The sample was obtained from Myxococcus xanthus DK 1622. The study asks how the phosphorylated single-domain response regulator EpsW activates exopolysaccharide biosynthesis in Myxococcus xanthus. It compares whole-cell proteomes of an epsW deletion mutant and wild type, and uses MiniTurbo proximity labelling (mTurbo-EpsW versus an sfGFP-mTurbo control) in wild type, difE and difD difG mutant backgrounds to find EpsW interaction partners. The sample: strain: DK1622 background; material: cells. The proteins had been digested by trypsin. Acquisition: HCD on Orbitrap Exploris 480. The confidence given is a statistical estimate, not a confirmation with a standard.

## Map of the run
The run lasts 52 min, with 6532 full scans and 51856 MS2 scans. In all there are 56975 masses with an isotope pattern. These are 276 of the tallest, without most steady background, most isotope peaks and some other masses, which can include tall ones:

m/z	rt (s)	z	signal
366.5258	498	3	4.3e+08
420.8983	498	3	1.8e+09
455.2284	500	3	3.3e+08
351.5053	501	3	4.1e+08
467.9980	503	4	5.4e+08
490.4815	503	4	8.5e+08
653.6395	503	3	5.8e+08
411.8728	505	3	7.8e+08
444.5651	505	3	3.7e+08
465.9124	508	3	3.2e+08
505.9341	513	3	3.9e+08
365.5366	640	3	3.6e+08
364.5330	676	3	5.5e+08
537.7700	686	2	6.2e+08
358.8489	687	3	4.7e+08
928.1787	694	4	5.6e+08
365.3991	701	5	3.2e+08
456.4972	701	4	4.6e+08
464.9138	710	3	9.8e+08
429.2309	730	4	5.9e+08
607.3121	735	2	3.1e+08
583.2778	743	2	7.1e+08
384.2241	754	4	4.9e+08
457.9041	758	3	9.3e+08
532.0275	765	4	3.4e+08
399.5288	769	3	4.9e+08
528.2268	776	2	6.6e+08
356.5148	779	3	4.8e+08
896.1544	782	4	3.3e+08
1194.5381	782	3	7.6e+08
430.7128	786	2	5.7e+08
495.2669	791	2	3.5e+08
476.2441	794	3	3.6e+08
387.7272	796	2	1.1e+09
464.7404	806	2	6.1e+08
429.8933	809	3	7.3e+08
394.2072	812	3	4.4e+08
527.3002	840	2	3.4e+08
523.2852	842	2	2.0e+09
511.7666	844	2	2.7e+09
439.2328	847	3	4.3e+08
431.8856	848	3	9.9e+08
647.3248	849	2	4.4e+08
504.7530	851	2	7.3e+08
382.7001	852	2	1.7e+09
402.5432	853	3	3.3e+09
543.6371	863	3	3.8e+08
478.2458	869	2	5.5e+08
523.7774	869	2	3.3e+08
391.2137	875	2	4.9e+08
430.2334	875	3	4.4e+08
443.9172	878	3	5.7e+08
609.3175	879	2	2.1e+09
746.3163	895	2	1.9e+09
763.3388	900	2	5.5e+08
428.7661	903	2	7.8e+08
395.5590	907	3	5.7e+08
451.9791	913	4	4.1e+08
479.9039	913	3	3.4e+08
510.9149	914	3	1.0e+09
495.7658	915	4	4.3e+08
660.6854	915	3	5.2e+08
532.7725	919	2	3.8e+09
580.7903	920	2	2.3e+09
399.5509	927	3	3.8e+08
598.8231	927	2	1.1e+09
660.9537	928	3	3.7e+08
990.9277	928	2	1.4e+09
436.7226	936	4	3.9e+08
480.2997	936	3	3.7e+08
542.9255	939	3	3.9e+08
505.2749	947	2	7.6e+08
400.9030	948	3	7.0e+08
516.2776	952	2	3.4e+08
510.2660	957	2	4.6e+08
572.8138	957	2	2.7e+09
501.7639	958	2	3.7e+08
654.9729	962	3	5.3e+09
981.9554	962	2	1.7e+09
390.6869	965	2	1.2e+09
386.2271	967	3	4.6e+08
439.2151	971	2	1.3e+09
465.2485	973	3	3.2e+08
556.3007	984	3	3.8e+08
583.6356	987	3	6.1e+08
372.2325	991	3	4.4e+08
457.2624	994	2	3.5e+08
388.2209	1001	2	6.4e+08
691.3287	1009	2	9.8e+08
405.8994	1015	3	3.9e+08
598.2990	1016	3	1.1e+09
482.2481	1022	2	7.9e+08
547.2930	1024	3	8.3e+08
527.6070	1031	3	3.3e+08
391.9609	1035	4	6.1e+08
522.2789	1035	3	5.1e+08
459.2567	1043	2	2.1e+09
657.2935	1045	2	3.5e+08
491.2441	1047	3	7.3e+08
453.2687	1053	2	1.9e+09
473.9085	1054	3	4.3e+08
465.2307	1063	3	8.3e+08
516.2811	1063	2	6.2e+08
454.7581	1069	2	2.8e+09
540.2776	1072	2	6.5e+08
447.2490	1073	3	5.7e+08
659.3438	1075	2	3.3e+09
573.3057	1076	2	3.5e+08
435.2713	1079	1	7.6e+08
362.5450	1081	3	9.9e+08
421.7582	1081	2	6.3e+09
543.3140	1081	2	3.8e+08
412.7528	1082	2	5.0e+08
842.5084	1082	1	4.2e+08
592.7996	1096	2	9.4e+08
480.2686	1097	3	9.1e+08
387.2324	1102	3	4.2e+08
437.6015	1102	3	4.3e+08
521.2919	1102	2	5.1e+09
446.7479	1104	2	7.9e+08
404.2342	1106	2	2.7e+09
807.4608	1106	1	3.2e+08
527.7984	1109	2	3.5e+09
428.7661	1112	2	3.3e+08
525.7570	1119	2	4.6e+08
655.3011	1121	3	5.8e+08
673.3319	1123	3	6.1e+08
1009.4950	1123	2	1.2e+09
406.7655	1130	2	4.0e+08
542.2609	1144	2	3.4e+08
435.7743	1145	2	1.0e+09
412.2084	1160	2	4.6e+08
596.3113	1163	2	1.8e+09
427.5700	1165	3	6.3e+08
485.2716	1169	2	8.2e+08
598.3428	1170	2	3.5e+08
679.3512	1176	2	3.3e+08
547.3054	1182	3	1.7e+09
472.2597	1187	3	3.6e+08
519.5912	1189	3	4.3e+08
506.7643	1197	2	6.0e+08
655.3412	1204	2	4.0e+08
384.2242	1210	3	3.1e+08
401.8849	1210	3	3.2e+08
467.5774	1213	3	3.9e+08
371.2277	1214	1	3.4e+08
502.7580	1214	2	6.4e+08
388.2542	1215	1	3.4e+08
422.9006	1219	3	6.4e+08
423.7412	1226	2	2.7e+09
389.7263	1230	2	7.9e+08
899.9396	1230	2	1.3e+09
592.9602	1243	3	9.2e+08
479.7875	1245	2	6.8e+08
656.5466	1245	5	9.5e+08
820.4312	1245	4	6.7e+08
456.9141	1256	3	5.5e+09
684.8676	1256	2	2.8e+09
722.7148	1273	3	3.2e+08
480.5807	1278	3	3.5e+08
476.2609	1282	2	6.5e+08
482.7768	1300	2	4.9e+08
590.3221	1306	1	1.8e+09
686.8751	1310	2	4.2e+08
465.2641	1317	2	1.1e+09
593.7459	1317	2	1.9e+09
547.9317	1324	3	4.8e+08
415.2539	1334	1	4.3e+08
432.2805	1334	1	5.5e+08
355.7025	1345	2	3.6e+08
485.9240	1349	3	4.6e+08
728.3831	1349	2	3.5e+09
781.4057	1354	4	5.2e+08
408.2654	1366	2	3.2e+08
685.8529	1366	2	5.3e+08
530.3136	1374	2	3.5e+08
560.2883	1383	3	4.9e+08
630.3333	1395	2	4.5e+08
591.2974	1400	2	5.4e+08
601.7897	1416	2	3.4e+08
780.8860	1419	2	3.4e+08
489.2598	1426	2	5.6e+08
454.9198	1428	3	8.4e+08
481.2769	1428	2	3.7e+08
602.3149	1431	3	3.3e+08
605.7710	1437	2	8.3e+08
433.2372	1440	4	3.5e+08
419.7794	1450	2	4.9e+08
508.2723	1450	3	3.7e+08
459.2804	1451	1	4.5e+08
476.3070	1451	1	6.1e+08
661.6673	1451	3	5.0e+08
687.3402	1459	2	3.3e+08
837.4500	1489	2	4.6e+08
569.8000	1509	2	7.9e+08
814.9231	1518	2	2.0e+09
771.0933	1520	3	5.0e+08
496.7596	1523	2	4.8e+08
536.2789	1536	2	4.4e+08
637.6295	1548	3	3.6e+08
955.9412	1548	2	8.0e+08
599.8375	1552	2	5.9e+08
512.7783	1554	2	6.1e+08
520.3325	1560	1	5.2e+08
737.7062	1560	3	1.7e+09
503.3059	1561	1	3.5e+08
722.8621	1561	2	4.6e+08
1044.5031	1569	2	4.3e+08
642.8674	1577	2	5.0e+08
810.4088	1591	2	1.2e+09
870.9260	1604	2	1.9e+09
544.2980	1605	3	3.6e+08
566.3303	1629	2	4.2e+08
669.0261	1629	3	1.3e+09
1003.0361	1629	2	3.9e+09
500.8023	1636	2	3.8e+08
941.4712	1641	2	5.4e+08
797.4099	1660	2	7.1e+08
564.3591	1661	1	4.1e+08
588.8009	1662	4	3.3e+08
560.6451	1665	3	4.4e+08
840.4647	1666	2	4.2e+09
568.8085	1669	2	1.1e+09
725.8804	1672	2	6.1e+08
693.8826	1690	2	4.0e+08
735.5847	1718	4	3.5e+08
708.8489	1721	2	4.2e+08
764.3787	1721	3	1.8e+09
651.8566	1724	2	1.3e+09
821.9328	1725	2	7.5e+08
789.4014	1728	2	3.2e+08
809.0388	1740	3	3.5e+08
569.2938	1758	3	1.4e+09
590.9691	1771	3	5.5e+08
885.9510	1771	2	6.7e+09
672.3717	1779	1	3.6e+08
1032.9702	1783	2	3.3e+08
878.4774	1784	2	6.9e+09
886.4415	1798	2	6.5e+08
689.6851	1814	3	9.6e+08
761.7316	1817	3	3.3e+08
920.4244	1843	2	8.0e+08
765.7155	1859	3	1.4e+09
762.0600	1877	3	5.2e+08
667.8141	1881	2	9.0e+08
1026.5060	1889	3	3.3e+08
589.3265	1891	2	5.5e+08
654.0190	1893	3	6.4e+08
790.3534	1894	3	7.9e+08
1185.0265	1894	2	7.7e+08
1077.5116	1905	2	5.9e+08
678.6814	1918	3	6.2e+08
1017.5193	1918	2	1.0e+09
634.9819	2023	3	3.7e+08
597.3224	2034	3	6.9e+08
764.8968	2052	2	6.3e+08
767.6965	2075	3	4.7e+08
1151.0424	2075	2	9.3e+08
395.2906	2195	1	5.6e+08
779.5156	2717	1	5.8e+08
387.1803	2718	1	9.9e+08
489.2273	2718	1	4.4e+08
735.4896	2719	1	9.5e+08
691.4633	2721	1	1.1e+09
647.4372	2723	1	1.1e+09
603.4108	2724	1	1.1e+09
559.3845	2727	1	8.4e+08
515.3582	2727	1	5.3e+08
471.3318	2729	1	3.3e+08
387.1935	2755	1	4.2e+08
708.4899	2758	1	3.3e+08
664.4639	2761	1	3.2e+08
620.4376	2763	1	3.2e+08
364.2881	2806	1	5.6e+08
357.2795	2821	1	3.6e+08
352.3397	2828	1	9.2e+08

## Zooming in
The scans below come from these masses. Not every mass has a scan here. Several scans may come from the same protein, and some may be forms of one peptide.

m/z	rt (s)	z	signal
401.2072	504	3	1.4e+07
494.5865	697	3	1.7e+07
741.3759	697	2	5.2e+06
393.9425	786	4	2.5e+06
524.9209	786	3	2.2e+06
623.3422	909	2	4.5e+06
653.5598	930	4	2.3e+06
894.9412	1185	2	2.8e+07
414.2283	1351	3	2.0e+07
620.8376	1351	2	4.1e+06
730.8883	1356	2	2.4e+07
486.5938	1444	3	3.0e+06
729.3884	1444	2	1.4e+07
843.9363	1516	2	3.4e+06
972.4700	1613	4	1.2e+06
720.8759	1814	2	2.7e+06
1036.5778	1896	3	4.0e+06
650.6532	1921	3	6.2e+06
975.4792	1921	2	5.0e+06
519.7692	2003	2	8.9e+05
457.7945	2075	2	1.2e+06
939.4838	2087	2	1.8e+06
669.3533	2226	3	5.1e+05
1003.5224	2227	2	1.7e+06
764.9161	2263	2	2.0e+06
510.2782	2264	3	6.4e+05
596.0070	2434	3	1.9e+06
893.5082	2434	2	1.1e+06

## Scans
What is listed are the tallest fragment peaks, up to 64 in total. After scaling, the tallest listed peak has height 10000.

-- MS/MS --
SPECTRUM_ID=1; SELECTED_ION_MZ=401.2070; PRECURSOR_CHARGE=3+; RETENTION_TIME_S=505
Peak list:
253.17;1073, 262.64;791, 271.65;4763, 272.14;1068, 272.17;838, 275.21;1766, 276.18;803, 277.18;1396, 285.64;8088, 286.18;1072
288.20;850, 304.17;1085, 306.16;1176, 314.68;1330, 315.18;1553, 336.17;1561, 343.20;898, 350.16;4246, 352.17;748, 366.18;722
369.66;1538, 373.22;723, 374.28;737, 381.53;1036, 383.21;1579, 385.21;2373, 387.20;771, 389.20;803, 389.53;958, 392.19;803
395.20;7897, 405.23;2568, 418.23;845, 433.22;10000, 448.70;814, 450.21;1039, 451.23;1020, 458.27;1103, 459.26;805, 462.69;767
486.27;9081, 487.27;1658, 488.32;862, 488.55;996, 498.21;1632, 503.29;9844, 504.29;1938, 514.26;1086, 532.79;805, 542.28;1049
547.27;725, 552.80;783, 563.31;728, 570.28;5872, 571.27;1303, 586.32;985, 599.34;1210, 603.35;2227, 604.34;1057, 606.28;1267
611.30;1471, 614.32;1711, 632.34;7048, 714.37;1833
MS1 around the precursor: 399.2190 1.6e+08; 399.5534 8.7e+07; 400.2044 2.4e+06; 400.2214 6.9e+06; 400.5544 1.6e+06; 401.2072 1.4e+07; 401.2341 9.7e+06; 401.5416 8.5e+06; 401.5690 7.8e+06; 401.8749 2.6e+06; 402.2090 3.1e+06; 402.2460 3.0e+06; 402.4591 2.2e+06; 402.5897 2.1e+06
Peptide matches:
#1 RFEHETNLR - 99%
Source protein: DUF58 domain-containing protein (MXAN_6611, Q1CXZ4)
Assignments:
a2	276.18
b4++	285.64
y2	288.20
b2	304.17
b5++	350.16
prec-H2O+++	395.20
a3	405.23
b3	433.22
b7-H2O++	448.70
y4-NH3	486.27
y4	503.29
b8++	514.26
a4	542.28
b4	570.28
y5	632.34

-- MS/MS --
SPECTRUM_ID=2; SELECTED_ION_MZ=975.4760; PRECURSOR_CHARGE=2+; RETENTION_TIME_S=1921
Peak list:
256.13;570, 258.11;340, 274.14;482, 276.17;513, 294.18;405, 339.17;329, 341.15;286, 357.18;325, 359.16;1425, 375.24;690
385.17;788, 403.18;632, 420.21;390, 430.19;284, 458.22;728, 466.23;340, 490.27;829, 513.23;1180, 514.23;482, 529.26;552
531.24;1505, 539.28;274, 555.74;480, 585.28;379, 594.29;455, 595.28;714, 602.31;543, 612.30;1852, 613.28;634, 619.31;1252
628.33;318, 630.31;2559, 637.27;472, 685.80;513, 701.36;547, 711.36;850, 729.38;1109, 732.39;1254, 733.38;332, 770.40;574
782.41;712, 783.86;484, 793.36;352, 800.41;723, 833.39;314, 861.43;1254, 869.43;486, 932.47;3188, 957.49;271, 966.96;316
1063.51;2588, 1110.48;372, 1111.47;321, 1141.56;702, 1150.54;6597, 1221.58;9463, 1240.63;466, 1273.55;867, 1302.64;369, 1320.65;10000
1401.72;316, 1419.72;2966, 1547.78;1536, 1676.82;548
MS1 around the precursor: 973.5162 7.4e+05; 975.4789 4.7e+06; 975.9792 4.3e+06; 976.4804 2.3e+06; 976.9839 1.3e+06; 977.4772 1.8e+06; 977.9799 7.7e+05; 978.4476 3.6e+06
Peptide matches:
#1 TATEQVVASMAEIEDVTR - 99%
Source protein: Frizzy aggregation protein FrzCD (frzCD, P43500)
Assignments:
b3-H2O	256.13
EQ internal	258.11
b3	274.14
y2	276.17
EQV-H2O internal	339.17
TEQ-H2O internal	341.15
EQV internal	357.18
TEQ internal	359.16
y3	375.24
b4-H2O	385.17
b4	403.18
TEQV internal	458.22
y4	490.27
b5-H2O	513.23
b5	531.24
b6-H2O	612.30
b6-NH3	613.28
y5	619.31
b6	630.31
y13-H2O++	701.36
b7	729.38
y6	732.39
b8-H2O	782.41
b8	800.41
y7	861.43
b9-H2O	869.43
y8	932.47
prec-NH3++	966.96
y9	1063.51
y10	1150.54
y11	1221.58
y12-H2O	1302.64
y12	1320.65
y13	1419.72
y14	1547.78
y15	1676.82

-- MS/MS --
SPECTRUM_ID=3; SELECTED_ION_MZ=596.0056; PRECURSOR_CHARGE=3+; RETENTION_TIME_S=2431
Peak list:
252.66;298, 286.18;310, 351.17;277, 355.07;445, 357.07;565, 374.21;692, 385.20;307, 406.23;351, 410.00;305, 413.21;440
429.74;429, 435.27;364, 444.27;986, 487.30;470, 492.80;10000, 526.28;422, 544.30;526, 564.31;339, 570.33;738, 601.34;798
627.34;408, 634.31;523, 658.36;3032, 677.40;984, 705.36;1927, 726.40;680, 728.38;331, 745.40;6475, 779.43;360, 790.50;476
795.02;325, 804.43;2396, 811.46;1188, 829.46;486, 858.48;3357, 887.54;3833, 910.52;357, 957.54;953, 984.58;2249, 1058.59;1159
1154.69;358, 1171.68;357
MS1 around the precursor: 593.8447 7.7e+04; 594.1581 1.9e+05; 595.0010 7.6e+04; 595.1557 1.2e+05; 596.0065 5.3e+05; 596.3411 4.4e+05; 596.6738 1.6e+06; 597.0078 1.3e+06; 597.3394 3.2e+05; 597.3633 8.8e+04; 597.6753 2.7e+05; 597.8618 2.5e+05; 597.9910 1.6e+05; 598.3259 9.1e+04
Peptide matches:
#1 AITDTLLTVLSGNLQAR - 99%
Source protein: Frizzy aggregation protein FrzCD (frzCD, P43500)
Assignments:
b3	286.18
y3	374.21
y8++	429.74
y4	487.30
y5	601.34
y6	658.36
y7	745.40
b8-H2O	811.46
b8	829.46
y8	858.48
b9-H2O	910.52
y9	957.54
y10	1058.59
y11	1171.68
Probably mixed in: SFGKDVAVPPILEFLR [z=3] - y3 435.27, y4 564.31, y5 677.40, b7 705.36, b8 804.43, y7 887.54, y8 984.58, y10 1154.69

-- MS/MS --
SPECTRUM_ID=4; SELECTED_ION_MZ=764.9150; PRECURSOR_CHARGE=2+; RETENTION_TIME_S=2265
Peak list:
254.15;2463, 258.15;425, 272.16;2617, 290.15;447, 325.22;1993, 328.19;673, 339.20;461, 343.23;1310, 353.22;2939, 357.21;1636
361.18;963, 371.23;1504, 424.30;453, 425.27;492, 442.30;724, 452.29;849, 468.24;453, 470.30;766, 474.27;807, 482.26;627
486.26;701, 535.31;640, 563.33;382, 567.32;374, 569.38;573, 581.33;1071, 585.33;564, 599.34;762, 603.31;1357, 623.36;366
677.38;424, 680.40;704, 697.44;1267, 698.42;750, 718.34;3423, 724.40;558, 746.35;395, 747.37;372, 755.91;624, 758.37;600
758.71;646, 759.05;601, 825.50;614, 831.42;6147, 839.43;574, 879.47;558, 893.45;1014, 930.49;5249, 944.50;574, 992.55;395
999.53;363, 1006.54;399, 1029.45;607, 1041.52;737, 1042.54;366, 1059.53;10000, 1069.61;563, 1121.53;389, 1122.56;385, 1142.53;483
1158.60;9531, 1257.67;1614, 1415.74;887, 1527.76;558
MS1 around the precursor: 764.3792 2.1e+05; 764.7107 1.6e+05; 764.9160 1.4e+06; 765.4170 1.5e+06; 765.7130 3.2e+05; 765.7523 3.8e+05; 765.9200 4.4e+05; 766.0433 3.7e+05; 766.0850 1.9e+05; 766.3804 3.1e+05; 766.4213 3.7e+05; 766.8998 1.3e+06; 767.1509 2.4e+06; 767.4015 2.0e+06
Peptide matches:
#1 IGTVVEVIDEIADR - 99%
Source protein: Frizzy aggregation protein FrzCD (frzCD, P43500)
Assignments:
b3-H2O	254.15
GTV internal	258.15
b3	272.16
y2	290.15
VVE internal	328.19
a4	343.23
b4-H2O	353.22
GTVV internal	357.21
y3	361.18
b4	371.23
a5	442.30
b5-H2O	452.29
b5	470.30
y4	474.27
b6-H2O	581.33
b6	599.34
y5	603.31
b7-H2O	680.40
y6	718.34
prec-H2O++	755.91
y7	831.42
y8	930.49
y9-H2O	1041.52
y9	1059.53
y10	1158.60
y11	1257.67
y13	1415.74
Probably mixed in: ALMEQLLEAPEPFQGAPVVVR [z=3] - y5 569.38, y7 697.44, y8 825.50, y10 1069.61

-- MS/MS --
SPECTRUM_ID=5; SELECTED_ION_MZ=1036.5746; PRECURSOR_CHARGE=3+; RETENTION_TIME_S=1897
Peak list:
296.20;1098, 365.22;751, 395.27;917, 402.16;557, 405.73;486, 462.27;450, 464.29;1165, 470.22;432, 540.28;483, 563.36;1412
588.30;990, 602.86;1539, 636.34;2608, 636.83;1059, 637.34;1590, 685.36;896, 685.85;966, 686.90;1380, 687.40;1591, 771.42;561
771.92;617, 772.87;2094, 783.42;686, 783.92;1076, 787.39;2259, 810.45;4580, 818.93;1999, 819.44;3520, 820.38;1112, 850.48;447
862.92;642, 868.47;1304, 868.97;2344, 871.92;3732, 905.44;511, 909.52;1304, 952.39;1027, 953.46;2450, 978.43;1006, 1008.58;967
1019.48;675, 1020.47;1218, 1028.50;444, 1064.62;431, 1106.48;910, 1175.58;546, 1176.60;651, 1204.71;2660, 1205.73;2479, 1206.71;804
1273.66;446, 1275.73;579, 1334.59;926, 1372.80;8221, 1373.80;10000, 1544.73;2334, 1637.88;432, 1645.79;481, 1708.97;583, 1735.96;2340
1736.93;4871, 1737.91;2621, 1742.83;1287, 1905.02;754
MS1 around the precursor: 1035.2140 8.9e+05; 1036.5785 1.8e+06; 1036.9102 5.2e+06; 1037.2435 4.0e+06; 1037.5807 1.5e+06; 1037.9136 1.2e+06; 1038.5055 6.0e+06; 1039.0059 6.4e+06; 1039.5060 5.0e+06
Peptide matches:
#1 GQSMVQRPPPPPPPVAVPAPVVVPPEVAAAR - 90%
Source protein: Uncharacterized protein (MXAN_5749, Q1D0D7)
Assignments:
PVV internal	296.20
PPVA internal	365.22
PVVV internal	395.27
y8++	405.73
PPPVA internal	462.27
PPVAV internal	464.29
PAPVVV internal	563.36
b11++	588.30
y12++	602.86
b12++	636.83
b12++ 13C	637.34
b13++	685.36
b13++ 13C	685.85
y14++	686.90
y14++ 13C	687.40
b15++	783.42
b15++ 13C	783.92
b7	787.39
y8	810.45
b16++	818.93
b16++ 13C	819.44
b17++	868.47
b17++ 13C	868.97
y9	909.52
y10	1008.58
b11	1175.58
y12	1204.71
y13	1275.73
y14	1372.80
y14 13C	1373.80

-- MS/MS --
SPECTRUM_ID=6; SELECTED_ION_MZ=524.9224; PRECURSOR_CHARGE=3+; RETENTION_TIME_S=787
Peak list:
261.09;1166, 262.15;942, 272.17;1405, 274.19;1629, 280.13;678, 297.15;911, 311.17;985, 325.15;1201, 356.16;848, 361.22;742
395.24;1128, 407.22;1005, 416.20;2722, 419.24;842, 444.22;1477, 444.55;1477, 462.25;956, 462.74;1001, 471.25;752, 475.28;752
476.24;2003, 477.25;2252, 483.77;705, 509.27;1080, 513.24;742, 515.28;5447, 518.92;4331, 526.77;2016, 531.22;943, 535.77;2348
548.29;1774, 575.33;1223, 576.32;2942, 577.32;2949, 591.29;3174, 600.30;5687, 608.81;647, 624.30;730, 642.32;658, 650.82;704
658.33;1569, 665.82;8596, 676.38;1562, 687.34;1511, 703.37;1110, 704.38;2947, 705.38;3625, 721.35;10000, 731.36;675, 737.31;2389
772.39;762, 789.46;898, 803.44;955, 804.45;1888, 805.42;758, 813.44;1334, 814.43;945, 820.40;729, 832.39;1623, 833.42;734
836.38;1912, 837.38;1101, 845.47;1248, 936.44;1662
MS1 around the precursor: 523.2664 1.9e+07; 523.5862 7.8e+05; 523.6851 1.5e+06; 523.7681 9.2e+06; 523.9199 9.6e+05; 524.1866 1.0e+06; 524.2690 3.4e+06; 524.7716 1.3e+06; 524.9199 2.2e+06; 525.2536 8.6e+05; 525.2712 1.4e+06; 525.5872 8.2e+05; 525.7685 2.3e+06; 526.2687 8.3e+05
Peptide matches:
#1 ELMEEQHKEMLR - 99%
Source protein: Uncharacterized protein (MXAN_5749, Q1D0D7)
Assignments:
b3-H2O	356.16
y6++	407.22
y3	419.24
y10+++	444.22
y10+++ 13C	444.55
y7-H2O++	462.25
y7-NH3++	462.74
y7++	471.25
b8++	513.24
prec-H2O+++	518.92
y8-H2O++	526.77
y8++	535.77
y4	548.29
y9-H2O++	591.29
y9++	600.30
y10++	665.82
y5	676.38
y6	813.44

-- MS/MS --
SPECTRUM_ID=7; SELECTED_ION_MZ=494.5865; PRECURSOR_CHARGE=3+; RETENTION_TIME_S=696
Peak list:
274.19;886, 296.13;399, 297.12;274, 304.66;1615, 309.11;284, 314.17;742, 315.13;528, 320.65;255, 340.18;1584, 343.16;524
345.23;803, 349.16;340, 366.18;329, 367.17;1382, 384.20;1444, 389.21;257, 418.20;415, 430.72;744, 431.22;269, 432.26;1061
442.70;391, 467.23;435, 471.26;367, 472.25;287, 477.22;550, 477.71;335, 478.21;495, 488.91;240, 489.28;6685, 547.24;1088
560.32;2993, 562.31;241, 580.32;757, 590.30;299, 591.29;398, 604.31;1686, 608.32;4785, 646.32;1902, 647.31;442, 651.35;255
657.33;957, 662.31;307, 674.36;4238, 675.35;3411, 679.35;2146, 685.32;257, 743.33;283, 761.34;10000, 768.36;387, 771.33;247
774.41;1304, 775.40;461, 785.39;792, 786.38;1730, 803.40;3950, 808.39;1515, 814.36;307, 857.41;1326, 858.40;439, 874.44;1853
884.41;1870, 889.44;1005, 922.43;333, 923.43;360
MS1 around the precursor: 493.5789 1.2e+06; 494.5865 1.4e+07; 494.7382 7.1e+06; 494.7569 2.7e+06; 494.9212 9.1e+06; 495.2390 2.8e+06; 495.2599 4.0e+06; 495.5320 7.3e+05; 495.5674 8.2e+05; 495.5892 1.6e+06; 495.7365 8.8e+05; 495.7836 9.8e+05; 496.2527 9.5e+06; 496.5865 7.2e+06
Peptide matches:
#1 HASAQIAENAGSVAR - 99%
Source protein: Frizzy aggregation protein FrzCD (frzCD, P43500)
Assignments:
b3	296.13
AEN-H2O internal	297.12
b6++	304.66
AEN internal	315.13
b7++	340.18
y3	345.23
b4-H2O	349.16
b4	367.17
y4	432.26
y5-NH3	472.25
b5-H2O	477.22
prec-NH3+++	488.91
y5	489.28
y6	560.32
a6	580.32
b6-H2O	590.30
b6-NH3	591.29
b6	608.32
a7	651.35
y7-NH3	657.33
y7	674.36
b7	679.35
y8-H2O	785.39
y8-NH3	786.38
y8	803.40
b8	808.39
y9-NH3	857.41
y9	874.44
b9	922.43
b9 13C	923.43
Probably mixed in: VDVASQDVR [z=2] - y2 274.19, b3 314.17, y3 389.21, y5 604.31, y7 774.41, y8 889.44

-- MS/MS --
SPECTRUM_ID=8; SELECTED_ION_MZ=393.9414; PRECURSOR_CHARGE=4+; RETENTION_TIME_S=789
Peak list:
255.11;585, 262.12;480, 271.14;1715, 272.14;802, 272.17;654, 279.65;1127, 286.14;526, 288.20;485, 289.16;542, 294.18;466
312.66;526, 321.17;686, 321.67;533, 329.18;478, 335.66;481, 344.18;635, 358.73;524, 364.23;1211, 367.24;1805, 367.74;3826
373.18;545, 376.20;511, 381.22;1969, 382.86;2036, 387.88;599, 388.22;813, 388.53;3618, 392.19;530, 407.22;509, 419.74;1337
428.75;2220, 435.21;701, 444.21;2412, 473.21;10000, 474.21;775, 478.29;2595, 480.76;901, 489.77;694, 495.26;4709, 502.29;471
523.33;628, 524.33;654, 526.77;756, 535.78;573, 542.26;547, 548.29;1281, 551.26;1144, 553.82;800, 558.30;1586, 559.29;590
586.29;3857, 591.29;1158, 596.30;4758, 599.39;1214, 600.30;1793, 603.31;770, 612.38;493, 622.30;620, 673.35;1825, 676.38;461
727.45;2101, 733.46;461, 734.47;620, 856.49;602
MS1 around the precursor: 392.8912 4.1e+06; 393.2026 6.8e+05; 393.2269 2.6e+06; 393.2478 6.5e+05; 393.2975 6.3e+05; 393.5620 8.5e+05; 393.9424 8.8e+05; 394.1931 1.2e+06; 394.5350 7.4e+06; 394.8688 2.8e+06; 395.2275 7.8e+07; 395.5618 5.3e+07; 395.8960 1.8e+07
The same neutral mass as scan 6, in a different charge state and at about the same time. The peaks in common include scan 6's y4, y5, y6++, y8++, y9++ and y10+++.
Peptide matches:
#1 ELMEEQHKEMLR - 90%
Source protein: Uncharacterized protein (MXAN_5749, Q1D0D7)
Assignments:
y2	288.20
y6++	407.22
y10+++	444.21
y8-H2O++	526.77
y8++	535.78
y4	548.29
y9-H2O++	591.29
y9++	600.30
y5	676.38
Probably mixed in: DRSNLTNFSK [z=3] - b2 272.14, y3 381.22, b4 473.21, y4 495.26, b5 586.29, y5 596.30

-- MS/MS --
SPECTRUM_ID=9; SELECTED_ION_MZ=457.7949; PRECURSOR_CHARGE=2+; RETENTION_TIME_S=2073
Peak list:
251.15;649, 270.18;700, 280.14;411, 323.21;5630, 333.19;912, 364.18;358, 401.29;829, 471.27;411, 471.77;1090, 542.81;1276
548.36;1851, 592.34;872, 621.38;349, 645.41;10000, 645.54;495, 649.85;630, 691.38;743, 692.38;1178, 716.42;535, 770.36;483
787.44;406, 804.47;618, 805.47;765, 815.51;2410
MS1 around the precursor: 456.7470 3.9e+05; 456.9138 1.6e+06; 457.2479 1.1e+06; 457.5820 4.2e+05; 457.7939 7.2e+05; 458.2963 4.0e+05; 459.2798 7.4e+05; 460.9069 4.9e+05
Peptide matches:
#1 VGLPFLLR - 90%
Source protein: Peptidoglycan binding-like domain-containing protein (MXAN_6377, Q1CYM1)
Assignments:
b3	270.18
y5++	323.21
y3	401.29
y4	548.36
y5	645.41
y7	815.51

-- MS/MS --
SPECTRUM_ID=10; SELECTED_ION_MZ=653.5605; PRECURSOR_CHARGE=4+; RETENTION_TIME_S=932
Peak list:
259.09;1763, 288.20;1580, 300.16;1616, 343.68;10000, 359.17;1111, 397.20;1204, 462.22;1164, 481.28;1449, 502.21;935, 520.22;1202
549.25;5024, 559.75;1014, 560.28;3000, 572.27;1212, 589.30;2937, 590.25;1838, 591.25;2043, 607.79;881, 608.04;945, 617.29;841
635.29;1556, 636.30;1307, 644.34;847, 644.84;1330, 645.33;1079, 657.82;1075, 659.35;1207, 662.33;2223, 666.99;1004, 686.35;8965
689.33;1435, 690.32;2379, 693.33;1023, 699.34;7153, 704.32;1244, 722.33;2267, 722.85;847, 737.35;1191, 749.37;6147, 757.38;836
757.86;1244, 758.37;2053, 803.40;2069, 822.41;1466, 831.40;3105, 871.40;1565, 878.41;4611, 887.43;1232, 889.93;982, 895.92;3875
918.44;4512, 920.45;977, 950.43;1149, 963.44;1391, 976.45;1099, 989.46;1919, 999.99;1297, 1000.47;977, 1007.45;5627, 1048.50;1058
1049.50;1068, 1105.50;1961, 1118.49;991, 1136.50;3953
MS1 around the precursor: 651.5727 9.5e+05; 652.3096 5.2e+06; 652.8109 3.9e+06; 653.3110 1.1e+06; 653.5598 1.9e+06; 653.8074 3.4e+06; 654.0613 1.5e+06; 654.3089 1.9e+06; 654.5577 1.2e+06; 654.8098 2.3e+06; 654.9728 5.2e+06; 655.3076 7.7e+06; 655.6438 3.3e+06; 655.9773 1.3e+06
Peptide matches:
#1 SPHQGQSVEFAEHKEYAPGDELR - 99%
Source protein: DUF58 domain-containing protein (MXAN_6611, Q1CXZ4)
Assignments:
y2	288.20
y6++	343.68
b10++	549.25
y5-NH3	572.27
y5	589.30
b6-H2O	617.29
b6	635.29
y11++	657.82
y6	686.35
b7-H2O	704.32
b7	722.33
y13-NH3++	749.37
y7	757.38
y13++	757.86
y13++ 13C	758.37
y14++	831.40
y15++	895.92
y8	920.45
b9	950.43
b17++	963.44
y9	1049.50

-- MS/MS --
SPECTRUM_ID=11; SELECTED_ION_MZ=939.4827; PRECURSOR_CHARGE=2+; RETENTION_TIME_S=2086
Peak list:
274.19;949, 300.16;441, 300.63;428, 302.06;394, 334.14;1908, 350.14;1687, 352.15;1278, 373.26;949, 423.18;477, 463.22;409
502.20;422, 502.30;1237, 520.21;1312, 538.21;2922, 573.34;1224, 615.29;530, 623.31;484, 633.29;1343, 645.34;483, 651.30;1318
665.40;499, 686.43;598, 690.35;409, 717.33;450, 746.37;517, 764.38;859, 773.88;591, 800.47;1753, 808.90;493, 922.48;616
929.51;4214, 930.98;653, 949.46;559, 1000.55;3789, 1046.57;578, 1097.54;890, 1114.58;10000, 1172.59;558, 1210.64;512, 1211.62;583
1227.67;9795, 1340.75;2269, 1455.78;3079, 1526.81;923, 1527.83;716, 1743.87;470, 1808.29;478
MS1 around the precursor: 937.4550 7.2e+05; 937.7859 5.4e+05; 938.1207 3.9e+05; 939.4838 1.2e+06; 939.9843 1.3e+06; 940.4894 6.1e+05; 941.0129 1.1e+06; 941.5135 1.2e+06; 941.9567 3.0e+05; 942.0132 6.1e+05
Peptide matches:
#1 TSYADILNAENLAEVVR - 99%
Source protein: Uncharacterized protein (MXAN_5749, Q1D0D7)
Assignments:
y2	274.19
ADI internal	300.16
b3-H2O	334.14
YAD internal	350.14
b3	352.15
y3	373.26
b4	423.18
YADI internal	463.22
y4	502.30
b5-H2O	520.21
b5	538.21
y5	573.34
b6-H2O	633.29
b6	651.30
y6	686.43
b7-H2O	746.37
b7	764.38
y7	800.47
y8	929.51
prec-NH3++	930.98
b9	949.46
y9	1000.55
y10-NH3	1097.54
y10	1114.58
y11-NH3	1210.64
y11	1227.67
y12	1340.75
y13	1455.78
y14	1526.81

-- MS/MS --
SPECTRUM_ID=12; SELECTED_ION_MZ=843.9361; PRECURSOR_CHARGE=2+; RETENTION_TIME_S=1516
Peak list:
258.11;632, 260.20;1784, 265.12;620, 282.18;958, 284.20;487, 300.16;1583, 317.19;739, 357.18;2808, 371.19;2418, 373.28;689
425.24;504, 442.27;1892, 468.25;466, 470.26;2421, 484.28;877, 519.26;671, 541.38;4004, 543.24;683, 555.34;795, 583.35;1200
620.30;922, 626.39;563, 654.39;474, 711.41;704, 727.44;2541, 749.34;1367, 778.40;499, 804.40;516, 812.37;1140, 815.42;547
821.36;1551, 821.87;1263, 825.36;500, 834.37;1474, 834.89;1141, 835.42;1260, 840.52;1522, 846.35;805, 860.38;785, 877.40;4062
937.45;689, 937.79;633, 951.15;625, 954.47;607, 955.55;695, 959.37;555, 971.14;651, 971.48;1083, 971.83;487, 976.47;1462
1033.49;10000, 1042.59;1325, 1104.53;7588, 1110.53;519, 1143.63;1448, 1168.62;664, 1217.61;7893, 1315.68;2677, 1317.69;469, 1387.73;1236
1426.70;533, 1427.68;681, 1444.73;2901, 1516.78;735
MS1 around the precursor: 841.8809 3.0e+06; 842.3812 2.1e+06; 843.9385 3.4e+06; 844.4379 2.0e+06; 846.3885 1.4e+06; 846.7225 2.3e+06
Peptide matches:
#1 AVEGILAGVQETSDAAR - 99%
Source protein: Frizzy aggregation protein FrzCD (frzCD, P43500)
Assignments:
QE internal	258.11
GIL internal	284.20
b3	300.16
y3	317.19
b4	357.18
a5	442.27
b5	470.26
y5	519.26
b6	583.35
y6	620.30
a7	626.39
b7	654.39
b8	711.41
y7	749.34
prec-NH3++	835.42
y8-NH3	860.38
y8	877.40
y9	976.47
y10	1033.49
y11	1104.53
b12	1168.62
y12	1217.61
y14	1387.73
y15	1516.78

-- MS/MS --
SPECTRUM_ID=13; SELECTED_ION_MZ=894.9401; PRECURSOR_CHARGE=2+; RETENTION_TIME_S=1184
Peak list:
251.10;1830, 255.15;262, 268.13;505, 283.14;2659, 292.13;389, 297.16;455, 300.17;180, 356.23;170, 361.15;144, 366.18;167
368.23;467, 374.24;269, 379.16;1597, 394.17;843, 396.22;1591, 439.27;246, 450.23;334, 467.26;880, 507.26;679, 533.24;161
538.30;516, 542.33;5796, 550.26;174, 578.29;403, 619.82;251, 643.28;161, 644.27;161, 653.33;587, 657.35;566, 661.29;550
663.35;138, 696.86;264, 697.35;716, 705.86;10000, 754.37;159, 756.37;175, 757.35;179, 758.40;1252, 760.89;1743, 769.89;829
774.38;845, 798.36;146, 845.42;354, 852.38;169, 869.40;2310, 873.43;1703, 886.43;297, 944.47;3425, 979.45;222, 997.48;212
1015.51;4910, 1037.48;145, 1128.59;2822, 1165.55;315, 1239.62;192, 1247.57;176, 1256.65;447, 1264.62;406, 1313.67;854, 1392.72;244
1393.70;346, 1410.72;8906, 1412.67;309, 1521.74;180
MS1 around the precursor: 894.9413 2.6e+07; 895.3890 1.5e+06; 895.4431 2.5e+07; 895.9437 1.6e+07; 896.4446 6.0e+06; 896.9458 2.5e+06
Peptide matches:
#1 SYQPGQLAADTDPAQVK - 99%
Source protein: Uncharacterized protein (MXAN_5749, Q1D0D7)
Assignments:
b2	251.10
QPG internal	283.14
YQ internal	292.13
PAQ internal	297.16
y3-H2O	356.23
b3-H2O	361.15
y3	374.24
b3	379.16
PGQL internal	396.22
PGQLA internal	467.26
b5	533.24
PGQLAA internal	538.30
y5	542.33
y12-H2O++	619.82
b6-H2O	643.28
b6-NH3	644.27
y6	657.35
b6	661.29
y14-H2O++	696.86
y14-NH3++	697.35
y14++	705.86
b7-H2O	756.37
b7-NH3	757.35
y7	758.40
y15-H2O++	760.89
y15++	769.89
b7	774.38
b8	845.42
y8	873.43
prec-NH3++	886.43
y9	944.47
y10	1015.51
y11	1128.59
y12-NH3	1239.62
y12	1256.65
y13	1313.67
y14-H2O	1392.72
y14-NH3	1393.70
y14	1410.72

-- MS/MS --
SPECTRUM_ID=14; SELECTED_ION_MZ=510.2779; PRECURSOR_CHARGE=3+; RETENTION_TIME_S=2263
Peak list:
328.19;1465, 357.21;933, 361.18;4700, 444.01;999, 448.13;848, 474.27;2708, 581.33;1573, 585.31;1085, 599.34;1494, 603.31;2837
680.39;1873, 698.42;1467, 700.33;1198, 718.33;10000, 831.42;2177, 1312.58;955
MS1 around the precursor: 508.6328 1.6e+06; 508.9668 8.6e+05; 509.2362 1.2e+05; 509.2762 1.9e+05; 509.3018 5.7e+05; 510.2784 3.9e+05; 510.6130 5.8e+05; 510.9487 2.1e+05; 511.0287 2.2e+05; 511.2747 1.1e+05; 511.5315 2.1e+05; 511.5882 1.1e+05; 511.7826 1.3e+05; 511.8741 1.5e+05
Same neutral mass as scan 4, at another charge and at about the same time. Shared peaks include that scan's b6, y3, y4, y5, y6 and y7.
Peptide matches:
#1 IGTVVEVIDEIADR - 90%
Source protein: Frizzy aggregation protein FrzCD (frzCD, P43500)
Assignments:
VVE internal	328.19
y3	361.18
y4	474.27
b6-H2O	581.33
y5-H2O	585.31
b6	599.34
y5	603.31
b7	698.42
y6-H2O	700.33
y6	718.33
y7	831.42

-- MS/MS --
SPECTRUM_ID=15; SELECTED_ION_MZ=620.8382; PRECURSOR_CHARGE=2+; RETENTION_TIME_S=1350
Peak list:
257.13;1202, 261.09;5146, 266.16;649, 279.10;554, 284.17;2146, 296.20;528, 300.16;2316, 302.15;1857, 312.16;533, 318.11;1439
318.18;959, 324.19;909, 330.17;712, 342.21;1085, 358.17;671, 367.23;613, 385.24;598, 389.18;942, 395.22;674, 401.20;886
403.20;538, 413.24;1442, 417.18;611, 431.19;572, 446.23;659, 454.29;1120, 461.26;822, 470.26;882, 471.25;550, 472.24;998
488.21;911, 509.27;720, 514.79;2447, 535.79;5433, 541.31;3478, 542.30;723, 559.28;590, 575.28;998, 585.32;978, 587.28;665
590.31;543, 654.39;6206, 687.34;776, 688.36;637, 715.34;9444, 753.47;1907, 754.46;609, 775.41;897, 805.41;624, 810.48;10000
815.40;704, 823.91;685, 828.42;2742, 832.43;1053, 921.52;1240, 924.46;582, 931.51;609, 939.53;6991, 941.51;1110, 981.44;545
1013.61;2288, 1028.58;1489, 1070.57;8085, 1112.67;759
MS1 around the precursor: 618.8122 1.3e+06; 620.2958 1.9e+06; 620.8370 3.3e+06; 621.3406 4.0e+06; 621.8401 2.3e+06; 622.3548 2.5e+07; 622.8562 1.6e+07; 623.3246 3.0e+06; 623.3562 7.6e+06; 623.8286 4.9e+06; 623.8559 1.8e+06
Peptide matches:
#1 AVMEGVLSGLHK - 99%
Source protein: DUF58 domain-containing protein (MXAN_6611, Q1CXZ4)
Assignments:
ME internal	261.09
y2-H2O	266.16
y2	284.17
b3	302.15
MEG internal	318.11
a4	403.20
VMEG internal	417.18
b4	431.19
y4	454.29
y9-H2O++	461.26
y9++	470.26
b5	488.21
y10++	535.79
y5	541.31
y11++	585.32
b6	587.28
y6	654.39
y7	753.47
y8	810.48
y9-H2O	921.52
y9	939.53
y10	1070.57

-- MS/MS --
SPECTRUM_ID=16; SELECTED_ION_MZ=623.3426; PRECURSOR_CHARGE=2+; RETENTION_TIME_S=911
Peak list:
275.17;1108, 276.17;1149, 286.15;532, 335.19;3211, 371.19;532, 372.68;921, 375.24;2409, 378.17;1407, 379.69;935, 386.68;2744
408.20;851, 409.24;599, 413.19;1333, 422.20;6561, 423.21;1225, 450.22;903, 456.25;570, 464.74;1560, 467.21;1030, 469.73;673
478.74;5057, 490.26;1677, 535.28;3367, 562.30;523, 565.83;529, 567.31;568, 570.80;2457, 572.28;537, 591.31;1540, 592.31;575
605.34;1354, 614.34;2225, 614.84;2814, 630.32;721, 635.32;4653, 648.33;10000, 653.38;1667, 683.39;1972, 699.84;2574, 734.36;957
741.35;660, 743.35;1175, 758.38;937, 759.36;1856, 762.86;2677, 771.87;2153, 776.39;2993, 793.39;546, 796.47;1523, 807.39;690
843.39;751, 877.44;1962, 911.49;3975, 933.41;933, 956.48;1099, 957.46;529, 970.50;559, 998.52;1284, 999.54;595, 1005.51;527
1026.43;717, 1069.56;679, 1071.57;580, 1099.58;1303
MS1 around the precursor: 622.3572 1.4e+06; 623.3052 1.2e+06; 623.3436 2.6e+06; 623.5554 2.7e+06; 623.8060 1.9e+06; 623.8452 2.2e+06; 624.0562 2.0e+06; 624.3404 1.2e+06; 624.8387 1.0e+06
Peptide matches:
#1 RLAENVLDSTK - 99%
Source protein: Frizzy aggregation protein FrzCD (frzCD, P43500)
Assignments:
y3	335.19
y4	450.22
b8++	456.25
prec-H2O++	614.34
prec-NH3++	614.84
b6	683.39
b7	796.47
b8	911.49
b9	998.52
y10-H2O	1071.57
b10	1099.58
Probably mixed in: ERHPDHAILAEESGATQGTDSLR [z=4] - b2 286.15, y3 375.24, y5 591.31, y6 648.33, y7 776.39, b7 843.39, y8 877.44, b8 956.48, y10 1005.51, b9 1069.56

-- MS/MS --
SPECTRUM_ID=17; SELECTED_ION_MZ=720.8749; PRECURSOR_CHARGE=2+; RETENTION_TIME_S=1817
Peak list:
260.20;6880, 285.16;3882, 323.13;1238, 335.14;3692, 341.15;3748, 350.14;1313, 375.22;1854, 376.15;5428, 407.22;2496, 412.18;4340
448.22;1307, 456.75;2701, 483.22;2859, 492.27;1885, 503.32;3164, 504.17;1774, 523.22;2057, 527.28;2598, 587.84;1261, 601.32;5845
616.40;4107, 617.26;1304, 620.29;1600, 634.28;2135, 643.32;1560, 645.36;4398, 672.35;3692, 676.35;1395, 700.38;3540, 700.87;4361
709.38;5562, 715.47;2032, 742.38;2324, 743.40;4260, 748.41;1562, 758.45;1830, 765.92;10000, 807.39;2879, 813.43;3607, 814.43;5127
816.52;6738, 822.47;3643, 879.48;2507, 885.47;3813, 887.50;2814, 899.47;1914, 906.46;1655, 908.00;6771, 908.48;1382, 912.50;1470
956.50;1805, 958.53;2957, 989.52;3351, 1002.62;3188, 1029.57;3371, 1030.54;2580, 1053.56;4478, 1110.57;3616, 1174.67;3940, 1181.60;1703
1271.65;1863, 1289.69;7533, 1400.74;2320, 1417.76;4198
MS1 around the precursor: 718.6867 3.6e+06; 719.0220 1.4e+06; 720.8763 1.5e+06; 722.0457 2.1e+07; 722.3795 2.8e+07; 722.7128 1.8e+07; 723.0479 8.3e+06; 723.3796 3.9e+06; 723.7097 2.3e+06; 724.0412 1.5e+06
Peptide matches:
#1 [Gln->pyro-Glu]-QATGAAAELTQLAGR - 90%
Source protein: Frizzy aggregation protein FrzCD (frzCD, P43500)
Assignments:
b4-H2O	323.13
b4	341.15
b5	412.18
b6	483.22
y7	758.45
y8	887.50
y9	958.53
y10	1029.57

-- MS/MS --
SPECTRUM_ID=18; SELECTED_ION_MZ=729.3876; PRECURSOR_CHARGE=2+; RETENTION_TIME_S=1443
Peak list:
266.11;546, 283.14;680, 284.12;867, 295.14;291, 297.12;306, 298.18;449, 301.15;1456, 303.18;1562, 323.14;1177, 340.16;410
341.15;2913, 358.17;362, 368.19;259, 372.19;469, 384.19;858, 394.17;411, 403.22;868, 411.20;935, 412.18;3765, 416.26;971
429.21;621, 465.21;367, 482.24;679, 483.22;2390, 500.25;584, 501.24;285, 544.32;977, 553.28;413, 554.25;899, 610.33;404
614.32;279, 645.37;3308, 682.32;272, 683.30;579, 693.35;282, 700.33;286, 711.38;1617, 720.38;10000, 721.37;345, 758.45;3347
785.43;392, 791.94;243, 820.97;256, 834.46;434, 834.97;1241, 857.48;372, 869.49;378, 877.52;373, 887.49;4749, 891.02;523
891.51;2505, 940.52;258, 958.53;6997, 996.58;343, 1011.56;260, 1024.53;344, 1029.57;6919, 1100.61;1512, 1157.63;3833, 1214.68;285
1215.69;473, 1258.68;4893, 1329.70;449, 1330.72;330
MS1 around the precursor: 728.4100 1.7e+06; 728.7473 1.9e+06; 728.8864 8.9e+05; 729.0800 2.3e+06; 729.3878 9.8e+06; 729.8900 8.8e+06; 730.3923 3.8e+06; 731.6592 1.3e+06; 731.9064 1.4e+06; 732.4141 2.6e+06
Against scan 17, this peptide measures about 17.03 Da heavier. The peaks in common include scan 17's y7, y8, y9 and y10. Shifted by that mass: scan 17's b4 to 358.17, b5 to 429.21, b6 to 500.25.
Peptide matches:
#1 QATGAAAELTQLAGR - 99%
Source protein: Frizzy aggregation protein FrzCD (frzCD, P43500)
Assignments:
b3-H2O	283.14
b3-NH3	284.12
b3	301.15
y3	303.18
b4-H2O	340.16
b4-NH3	341.15
b4	358.17
b5-H2O	411.20
b5-NH3	412.18
y4	416.26
b5	429.21
b6-H2O	482.24
b6-NH3	483.22
b6	500.25
y5	544.32
b7-H2O	553.28
b7-NH3	554.25
y6	645.37
b8-H2O	682.32
b8-NH3	683.30
b8	700.33
prec-H2O++	720.38
y7	758.45
y8-H2O	869.49
y8	887.49
y9-H2O	940.52
y9	958.53
y10-H2O	1011.56
y10	1029.57
y11	1100.61
y12	1157.63
y13	1258.68

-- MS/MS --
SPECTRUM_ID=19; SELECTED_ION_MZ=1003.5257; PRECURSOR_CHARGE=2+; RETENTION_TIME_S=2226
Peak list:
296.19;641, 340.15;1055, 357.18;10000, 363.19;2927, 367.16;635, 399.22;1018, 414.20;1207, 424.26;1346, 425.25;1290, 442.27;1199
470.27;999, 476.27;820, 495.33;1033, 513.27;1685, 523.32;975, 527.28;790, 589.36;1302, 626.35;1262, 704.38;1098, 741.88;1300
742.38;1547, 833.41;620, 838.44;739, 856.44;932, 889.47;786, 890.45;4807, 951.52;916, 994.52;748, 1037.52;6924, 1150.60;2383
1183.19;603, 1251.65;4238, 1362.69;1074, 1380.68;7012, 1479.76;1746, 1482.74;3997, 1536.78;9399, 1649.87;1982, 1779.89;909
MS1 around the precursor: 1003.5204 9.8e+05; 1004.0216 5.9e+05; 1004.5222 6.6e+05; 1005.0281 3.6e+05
Peptide matches:
#1 INEIGVETLFGEDLISEK - 90%
Source protein: Uncharacterized protein (MXAN_5749, Q1D0D7)
Assignments:
b3-NH3	340.15
b3	357.18
y3	363.19
EIGV internal	399.22
NEIG internal	414.20
a4	442.27
b4	470.27
y4	476.27
b5	527.28
y5	589.36
b6	626.35
y6	704.38
y7	833.41
b8-H2O	838.44
b8	856.44
y8	890.45
b9-H2O	951.52
prec-H2O++	994.52
y9	1037.52
y10	1150.60
y11	1251.65
y12-H2O	1362.69
y12	1380.68
y13	1479.76
y14	1536.78
y15	1649.87

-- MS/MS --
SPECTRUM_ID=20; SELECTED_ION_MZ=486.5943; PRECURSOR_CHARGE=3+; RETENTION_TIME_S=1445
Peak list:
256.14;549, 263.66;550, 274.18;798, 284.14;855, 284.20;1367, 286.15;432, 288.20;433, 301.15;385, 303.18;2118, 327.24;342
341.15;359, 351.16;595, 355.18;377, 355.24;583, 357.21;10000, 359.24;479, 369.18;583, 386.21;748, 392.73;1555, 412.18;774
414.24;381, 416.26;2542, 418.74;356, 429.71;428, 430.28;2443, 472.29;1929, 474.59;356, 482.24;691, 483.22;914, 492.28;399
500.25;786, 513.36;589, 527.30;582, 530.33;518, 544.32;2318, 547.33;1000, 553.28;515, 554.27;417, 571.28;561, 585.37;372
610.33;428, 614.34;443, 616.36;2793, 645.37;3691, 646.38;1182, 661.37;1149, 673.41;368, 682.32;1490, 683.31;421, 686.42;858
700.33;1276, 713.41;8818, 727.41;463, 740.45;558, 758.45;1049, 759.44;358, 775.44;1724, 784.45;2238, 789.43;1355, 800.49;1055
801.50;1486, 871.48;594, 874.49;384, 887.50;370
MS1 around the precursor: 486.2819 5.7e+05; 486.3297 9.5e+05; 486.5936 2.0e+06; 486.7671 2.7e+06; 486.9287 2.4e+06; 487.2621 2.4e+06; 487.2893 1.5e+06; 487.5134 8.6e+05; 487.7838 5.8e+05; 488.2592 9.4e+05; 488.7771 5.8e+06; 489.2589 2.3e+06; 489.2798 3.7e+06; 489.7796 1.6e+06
Same neutral mass as scan 18, in a different charge state and at about the same time. Shared peaks include that scan's b6, b8, y3, y4, y5, y6, y7 and y8.
Peptide matches:
#1 QATGAAAELTQLAGR - 99%
Source protein: Frizzy aggregation protein FrzCD (frzCD, P43500)
Assignments:
y3-NH3	286.15
b3	301.15
y3	303.18
b4-NH3	341.15
b5-NH3	412.18
TQLA internal	414.24
y4	416.26
b6-H2O	482.24
b6-NH3	483.22
b6	500.25
y5-NH3	527.30
y5	544.32
b7	571.28
y6	645.37
b8-H2O	682.32
b8	700.33
y7-H2O	740.45
y7	758.45
y8	887.50
Probably mixed in: TSAPWAALR [z=2] - y2 288.20, y3 359.24, y4 430.28, y5 616.36, y6 713.41, y7 784.45, y8 871.48

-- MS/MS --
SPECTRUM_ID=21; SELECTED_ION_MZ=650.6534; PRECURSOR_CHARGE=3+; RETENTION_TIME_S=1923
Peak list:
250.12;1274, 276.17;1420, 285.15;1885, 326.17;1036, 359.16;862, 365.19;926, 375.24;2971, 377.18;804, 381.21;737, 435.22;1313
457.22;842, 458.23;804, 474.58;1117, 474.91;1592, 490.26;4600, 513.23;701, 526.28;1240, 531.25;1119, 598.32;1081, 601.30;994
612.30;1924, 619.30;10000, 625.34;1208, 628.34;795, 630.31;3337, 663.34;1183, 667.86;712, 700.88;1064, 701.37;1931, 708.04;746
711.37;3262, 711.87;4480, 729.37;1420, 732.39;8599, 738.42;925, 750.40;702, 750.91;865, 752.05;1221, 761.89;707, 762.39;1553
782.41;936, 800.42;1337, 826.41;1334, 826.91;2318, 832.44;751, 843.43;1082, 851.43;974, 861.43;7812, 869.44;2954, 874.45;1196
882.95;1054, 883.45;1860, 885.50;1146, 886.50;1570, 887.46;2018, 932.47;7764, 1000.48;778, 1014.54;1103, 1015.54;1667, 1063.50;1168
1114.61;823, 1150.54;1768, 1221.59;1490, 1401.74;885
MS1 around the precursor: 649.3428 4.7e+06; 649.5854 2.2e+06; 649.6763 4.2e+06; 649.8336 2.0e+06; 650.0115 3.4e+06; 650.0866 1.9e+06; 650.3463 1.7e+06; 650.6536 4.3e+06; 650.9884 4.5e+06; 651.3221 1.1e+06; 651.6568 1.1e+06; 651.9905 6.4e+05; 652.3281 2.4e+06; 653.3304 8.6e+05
The same neutral mass as scan 2, in a different charge state and at about the same time. Recurring here: that scan's y4, y5, y6, y7, y8, y9, y10 and y11.
Peptide matches:
#1 TATEQVVASMAEIEDVTR - 99%
Source protein: Frizzy aggregation protein FrzCD (frzCD, P43500)
Assignments:
y2	276.17
TEQ internal	359.16
y3	375.24
y8-NH3++	458.23
y4	490.26
b5-H2O	513.23
b5	531.25
y5-H2O	601.30
b6-H2O	612.30
y5	619.30
b6	630.31
y13-H2O++	701.37
b7-H2O	711.37
b7	729.37
y6	732.39
b8-H2O	782.41
b8	800.42
y7-H2O	843.43
y7	861.43
b9-H2O	869.44
b9	887.46
y8	932.47
b10-H2O	1000.48
y9	1063.50
y10	1150.54
y11	1221.59

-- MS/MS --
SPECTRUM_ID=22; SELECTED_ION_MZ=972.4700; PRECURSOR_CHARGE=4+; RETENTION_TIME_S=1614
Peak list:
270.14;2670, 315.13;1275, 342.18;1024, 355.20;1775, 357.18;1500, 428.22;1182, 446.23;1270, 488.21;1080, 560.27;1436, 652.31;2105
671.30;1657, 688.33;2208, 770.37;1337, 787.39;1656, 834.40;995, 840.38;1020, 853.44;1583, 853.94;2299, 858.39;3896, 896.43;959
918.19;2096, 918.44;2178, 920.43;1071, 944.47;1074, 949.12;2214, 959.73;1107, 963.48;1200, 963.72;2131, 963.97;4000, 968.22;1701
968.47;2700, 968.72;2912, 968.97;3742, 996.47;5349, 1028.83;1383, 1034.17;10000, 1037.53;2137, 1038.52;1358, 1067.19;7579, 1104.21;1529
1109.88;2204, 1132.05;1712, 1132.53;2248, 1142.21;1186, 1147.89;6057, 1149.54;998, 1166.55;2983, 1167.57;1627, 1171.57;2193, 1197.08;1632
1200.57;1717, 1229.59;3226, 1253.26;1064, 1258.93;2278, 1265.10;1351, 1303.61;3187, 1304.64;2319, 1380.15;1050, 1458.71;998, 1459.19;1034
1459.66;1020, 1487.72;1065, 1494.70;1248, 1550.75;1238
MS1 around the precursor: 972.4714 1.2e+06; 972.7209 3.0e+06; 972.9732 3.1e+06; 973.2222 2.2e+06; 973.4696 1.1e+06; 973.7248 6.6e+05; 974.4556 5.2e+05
Peptide matches:
#1 LSSSANQVLAASTQHETSSTEQAAAIHETTATME[Methyl]ELK - 15%
#2 LSSSANQVLAASTQHETSSTEQAAAIHETTATMEE[Methyl]LK - 15%
#3 other - 70%
The doubt is over which residue is modified.
Source protein: Frizzy aggregation protein FrzCD (frzCD, P43500), if the peptide is right
Assignments (best match):
b3-H2O	270.14
NQV internal	342.18
b4-H2O	357.18
b5-H2O	428.22
b5	446.23
b6	560.27
y11++	652.31
b7-NH3	671.30
b7	688.33
b8-NH3	770.37
b8	787.39
y26+++	949.12
prec-NH3++++	968.22
prec-NH3++++ 13C	968.47
prec-NH3++++ 13C2	968.72
prec-NH3++++ 13C3	968.97
y28+++	996.47
y29+++	1034.17
y9	1037.53
y30+++	1067.19
y31+++	1109.88
y21++	1132.05
y32+++	1147.89
y10-NH3	1149.54
y10	1166.55
y33+++	1171.57
b24++	1200.57
y35+++	1229.59
y23++	1265.10
y11	1303.61
y27++	1458.71
y13	1487.72
y29++	1550.75

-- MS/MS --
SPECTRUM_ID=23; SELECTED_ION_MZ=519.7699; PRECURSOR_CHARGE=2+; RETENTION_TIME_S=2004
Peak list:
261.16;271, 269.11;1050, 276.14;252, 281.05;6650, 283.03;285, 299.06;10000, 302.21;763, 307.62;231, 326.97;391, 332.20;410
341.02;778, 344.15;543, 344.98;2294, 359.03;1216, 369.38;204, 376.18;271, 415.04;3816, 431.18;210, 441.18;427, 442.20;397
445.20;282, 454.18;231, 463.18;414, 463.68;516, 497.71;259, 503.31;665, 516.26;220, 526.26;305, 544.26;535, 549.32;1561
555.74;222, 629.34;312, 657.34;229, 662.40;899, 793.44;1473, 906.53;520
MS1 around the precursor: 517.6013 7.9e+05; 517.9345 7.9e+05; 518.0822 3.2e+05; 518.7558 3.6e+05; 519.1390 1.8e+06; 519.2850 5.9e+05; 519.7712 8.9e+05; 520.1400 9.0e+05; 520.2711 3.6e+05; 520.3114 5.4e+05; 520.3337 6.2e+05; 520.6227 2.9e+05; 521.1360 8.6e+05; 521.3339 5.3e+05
Peptide matches:
#1 SLDEVILSY - 80%
#2 other - 20%
Source protein: Uncharacterized protein (MXAN_5749, Q1D0D7), if the peptide is right
Assignments:
y2	269.11
b4	445.20
b5-H2O	526.26
b5	544.26
b6	657.34

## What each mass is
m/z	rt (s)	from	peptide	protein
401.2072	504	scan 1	RFEHETNLR	DUF58 domain-containing protein (Q1CXZ4)
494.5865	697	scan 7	HASAQIAENAGSVAR	frzCD
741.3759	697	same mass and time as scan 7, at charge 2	HASAQIAENAGSVAR	frzCD
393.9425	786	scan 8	ELMEEQHKEMLR	Uncharacterized protein (Q1D0D7)
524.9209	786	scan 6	ELMEEQHKEMLR	Uncharacterized protein (Q1D0D7)
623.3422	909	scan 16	RLAENVLDSTK	frzCD
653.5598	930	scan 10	SPHQGQSVEFAEHKEYAPGDELR	DUF58 domain-containing protein (Q1CXZ4)
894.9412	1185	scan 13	SYQPGQLAADTDPAQVK	Uncharacterized protein (Q1D0D7)
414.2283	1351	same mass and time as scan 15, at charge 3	AVMEGVLSGLHK	DUF58 domain-containing protein (Q1CXZ4)
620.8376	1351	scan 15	AVMEGVLSGLHK	DUF58 domain-containing protein (Q1CXZ4)
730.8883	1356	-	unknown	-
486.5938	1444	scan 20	QATGAAAELTQLAGR	frzCD
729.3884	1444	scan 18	QATGAAAELTQLAGR	frzCD
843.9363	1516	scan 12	AVEGILAGVQETSDAAR	frzCD
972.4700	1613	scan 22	LSSSANQVLAASTQHETSSTEQAAAIHETTATME[Methyl]ELK (only a guess)	frzCD, if the peptide is right
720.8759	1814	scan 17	[Gln->pyro-Glu]-QATGAAAELTQLAGR	frzCD
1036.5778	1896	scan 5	GQSMVQRPPPPPPPVAVPAPVVVPPEVAAAR	Uncharacterized protein (Q1D0D7)
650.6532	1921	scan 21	TATEQVVASMAEIEDVTR	frzCD
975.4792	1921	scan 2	TATEQVVASMAEIEDVTR	frzCD
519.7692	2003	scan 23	SLDEVILSY (uncertain)	Uncharacterized protein (Q1D0D7), if the peptide is right
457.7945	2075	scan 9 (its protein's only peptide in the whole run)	VGLPFLLR	Peptidoglycan binding-like domain-containing protein (Q1CYM1) (rests on one peptide)
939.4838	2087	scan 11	TSYADILNAENLAEVVR	Uncharacterized protein (Q1D0D7)
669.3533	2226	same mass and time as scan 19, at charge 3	INEIGVETLFGEDLISEK	Uncharacterized protein (Q1D0D7)
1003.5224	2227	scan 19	INEIGVETLFGEDLISEK	Uncharacterized protein (Q1D0D7)
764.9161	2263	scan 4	IGTVVEVIDEIADR	frzCD
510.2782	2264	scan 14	IGTVVEVIDEIADR	frzCD
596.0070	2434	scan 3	AITDTLLTVLSGNLQAR	frzCD
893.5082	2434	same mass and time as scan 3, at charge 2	AITDTLLTVLSGNLQAR	frzCD

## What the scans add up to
- Scans 1, 10 and 15: 3 peptides of DUF58 domain-containing protein (MXAN_6611, Q1CXZ4). These scans cover residues 20-54 and 71-79 of its 292 residues.
- Scans 2, 3, 4, 7, 12, 14, 16, 17, 18, 20 and 21: 7 peptides of Frizzy aggregation protein FrzCD (frzCD, P43500). These scans cover residues 38-54, 185-199, 246-259, 290-300, 340-356, 367-384 and 392-406 of its 417 residues. Scan 22 may belong here too.
- Scans 5, 6, 8, 11, 13 and 19: 5 peptides of Uncharacterized protein (MXAN_5749, Q1D0D7). These scans cover residues 123-151, 167-183, 187-217 and 225-242 of its 258 residues. Scan 23 may belong here too.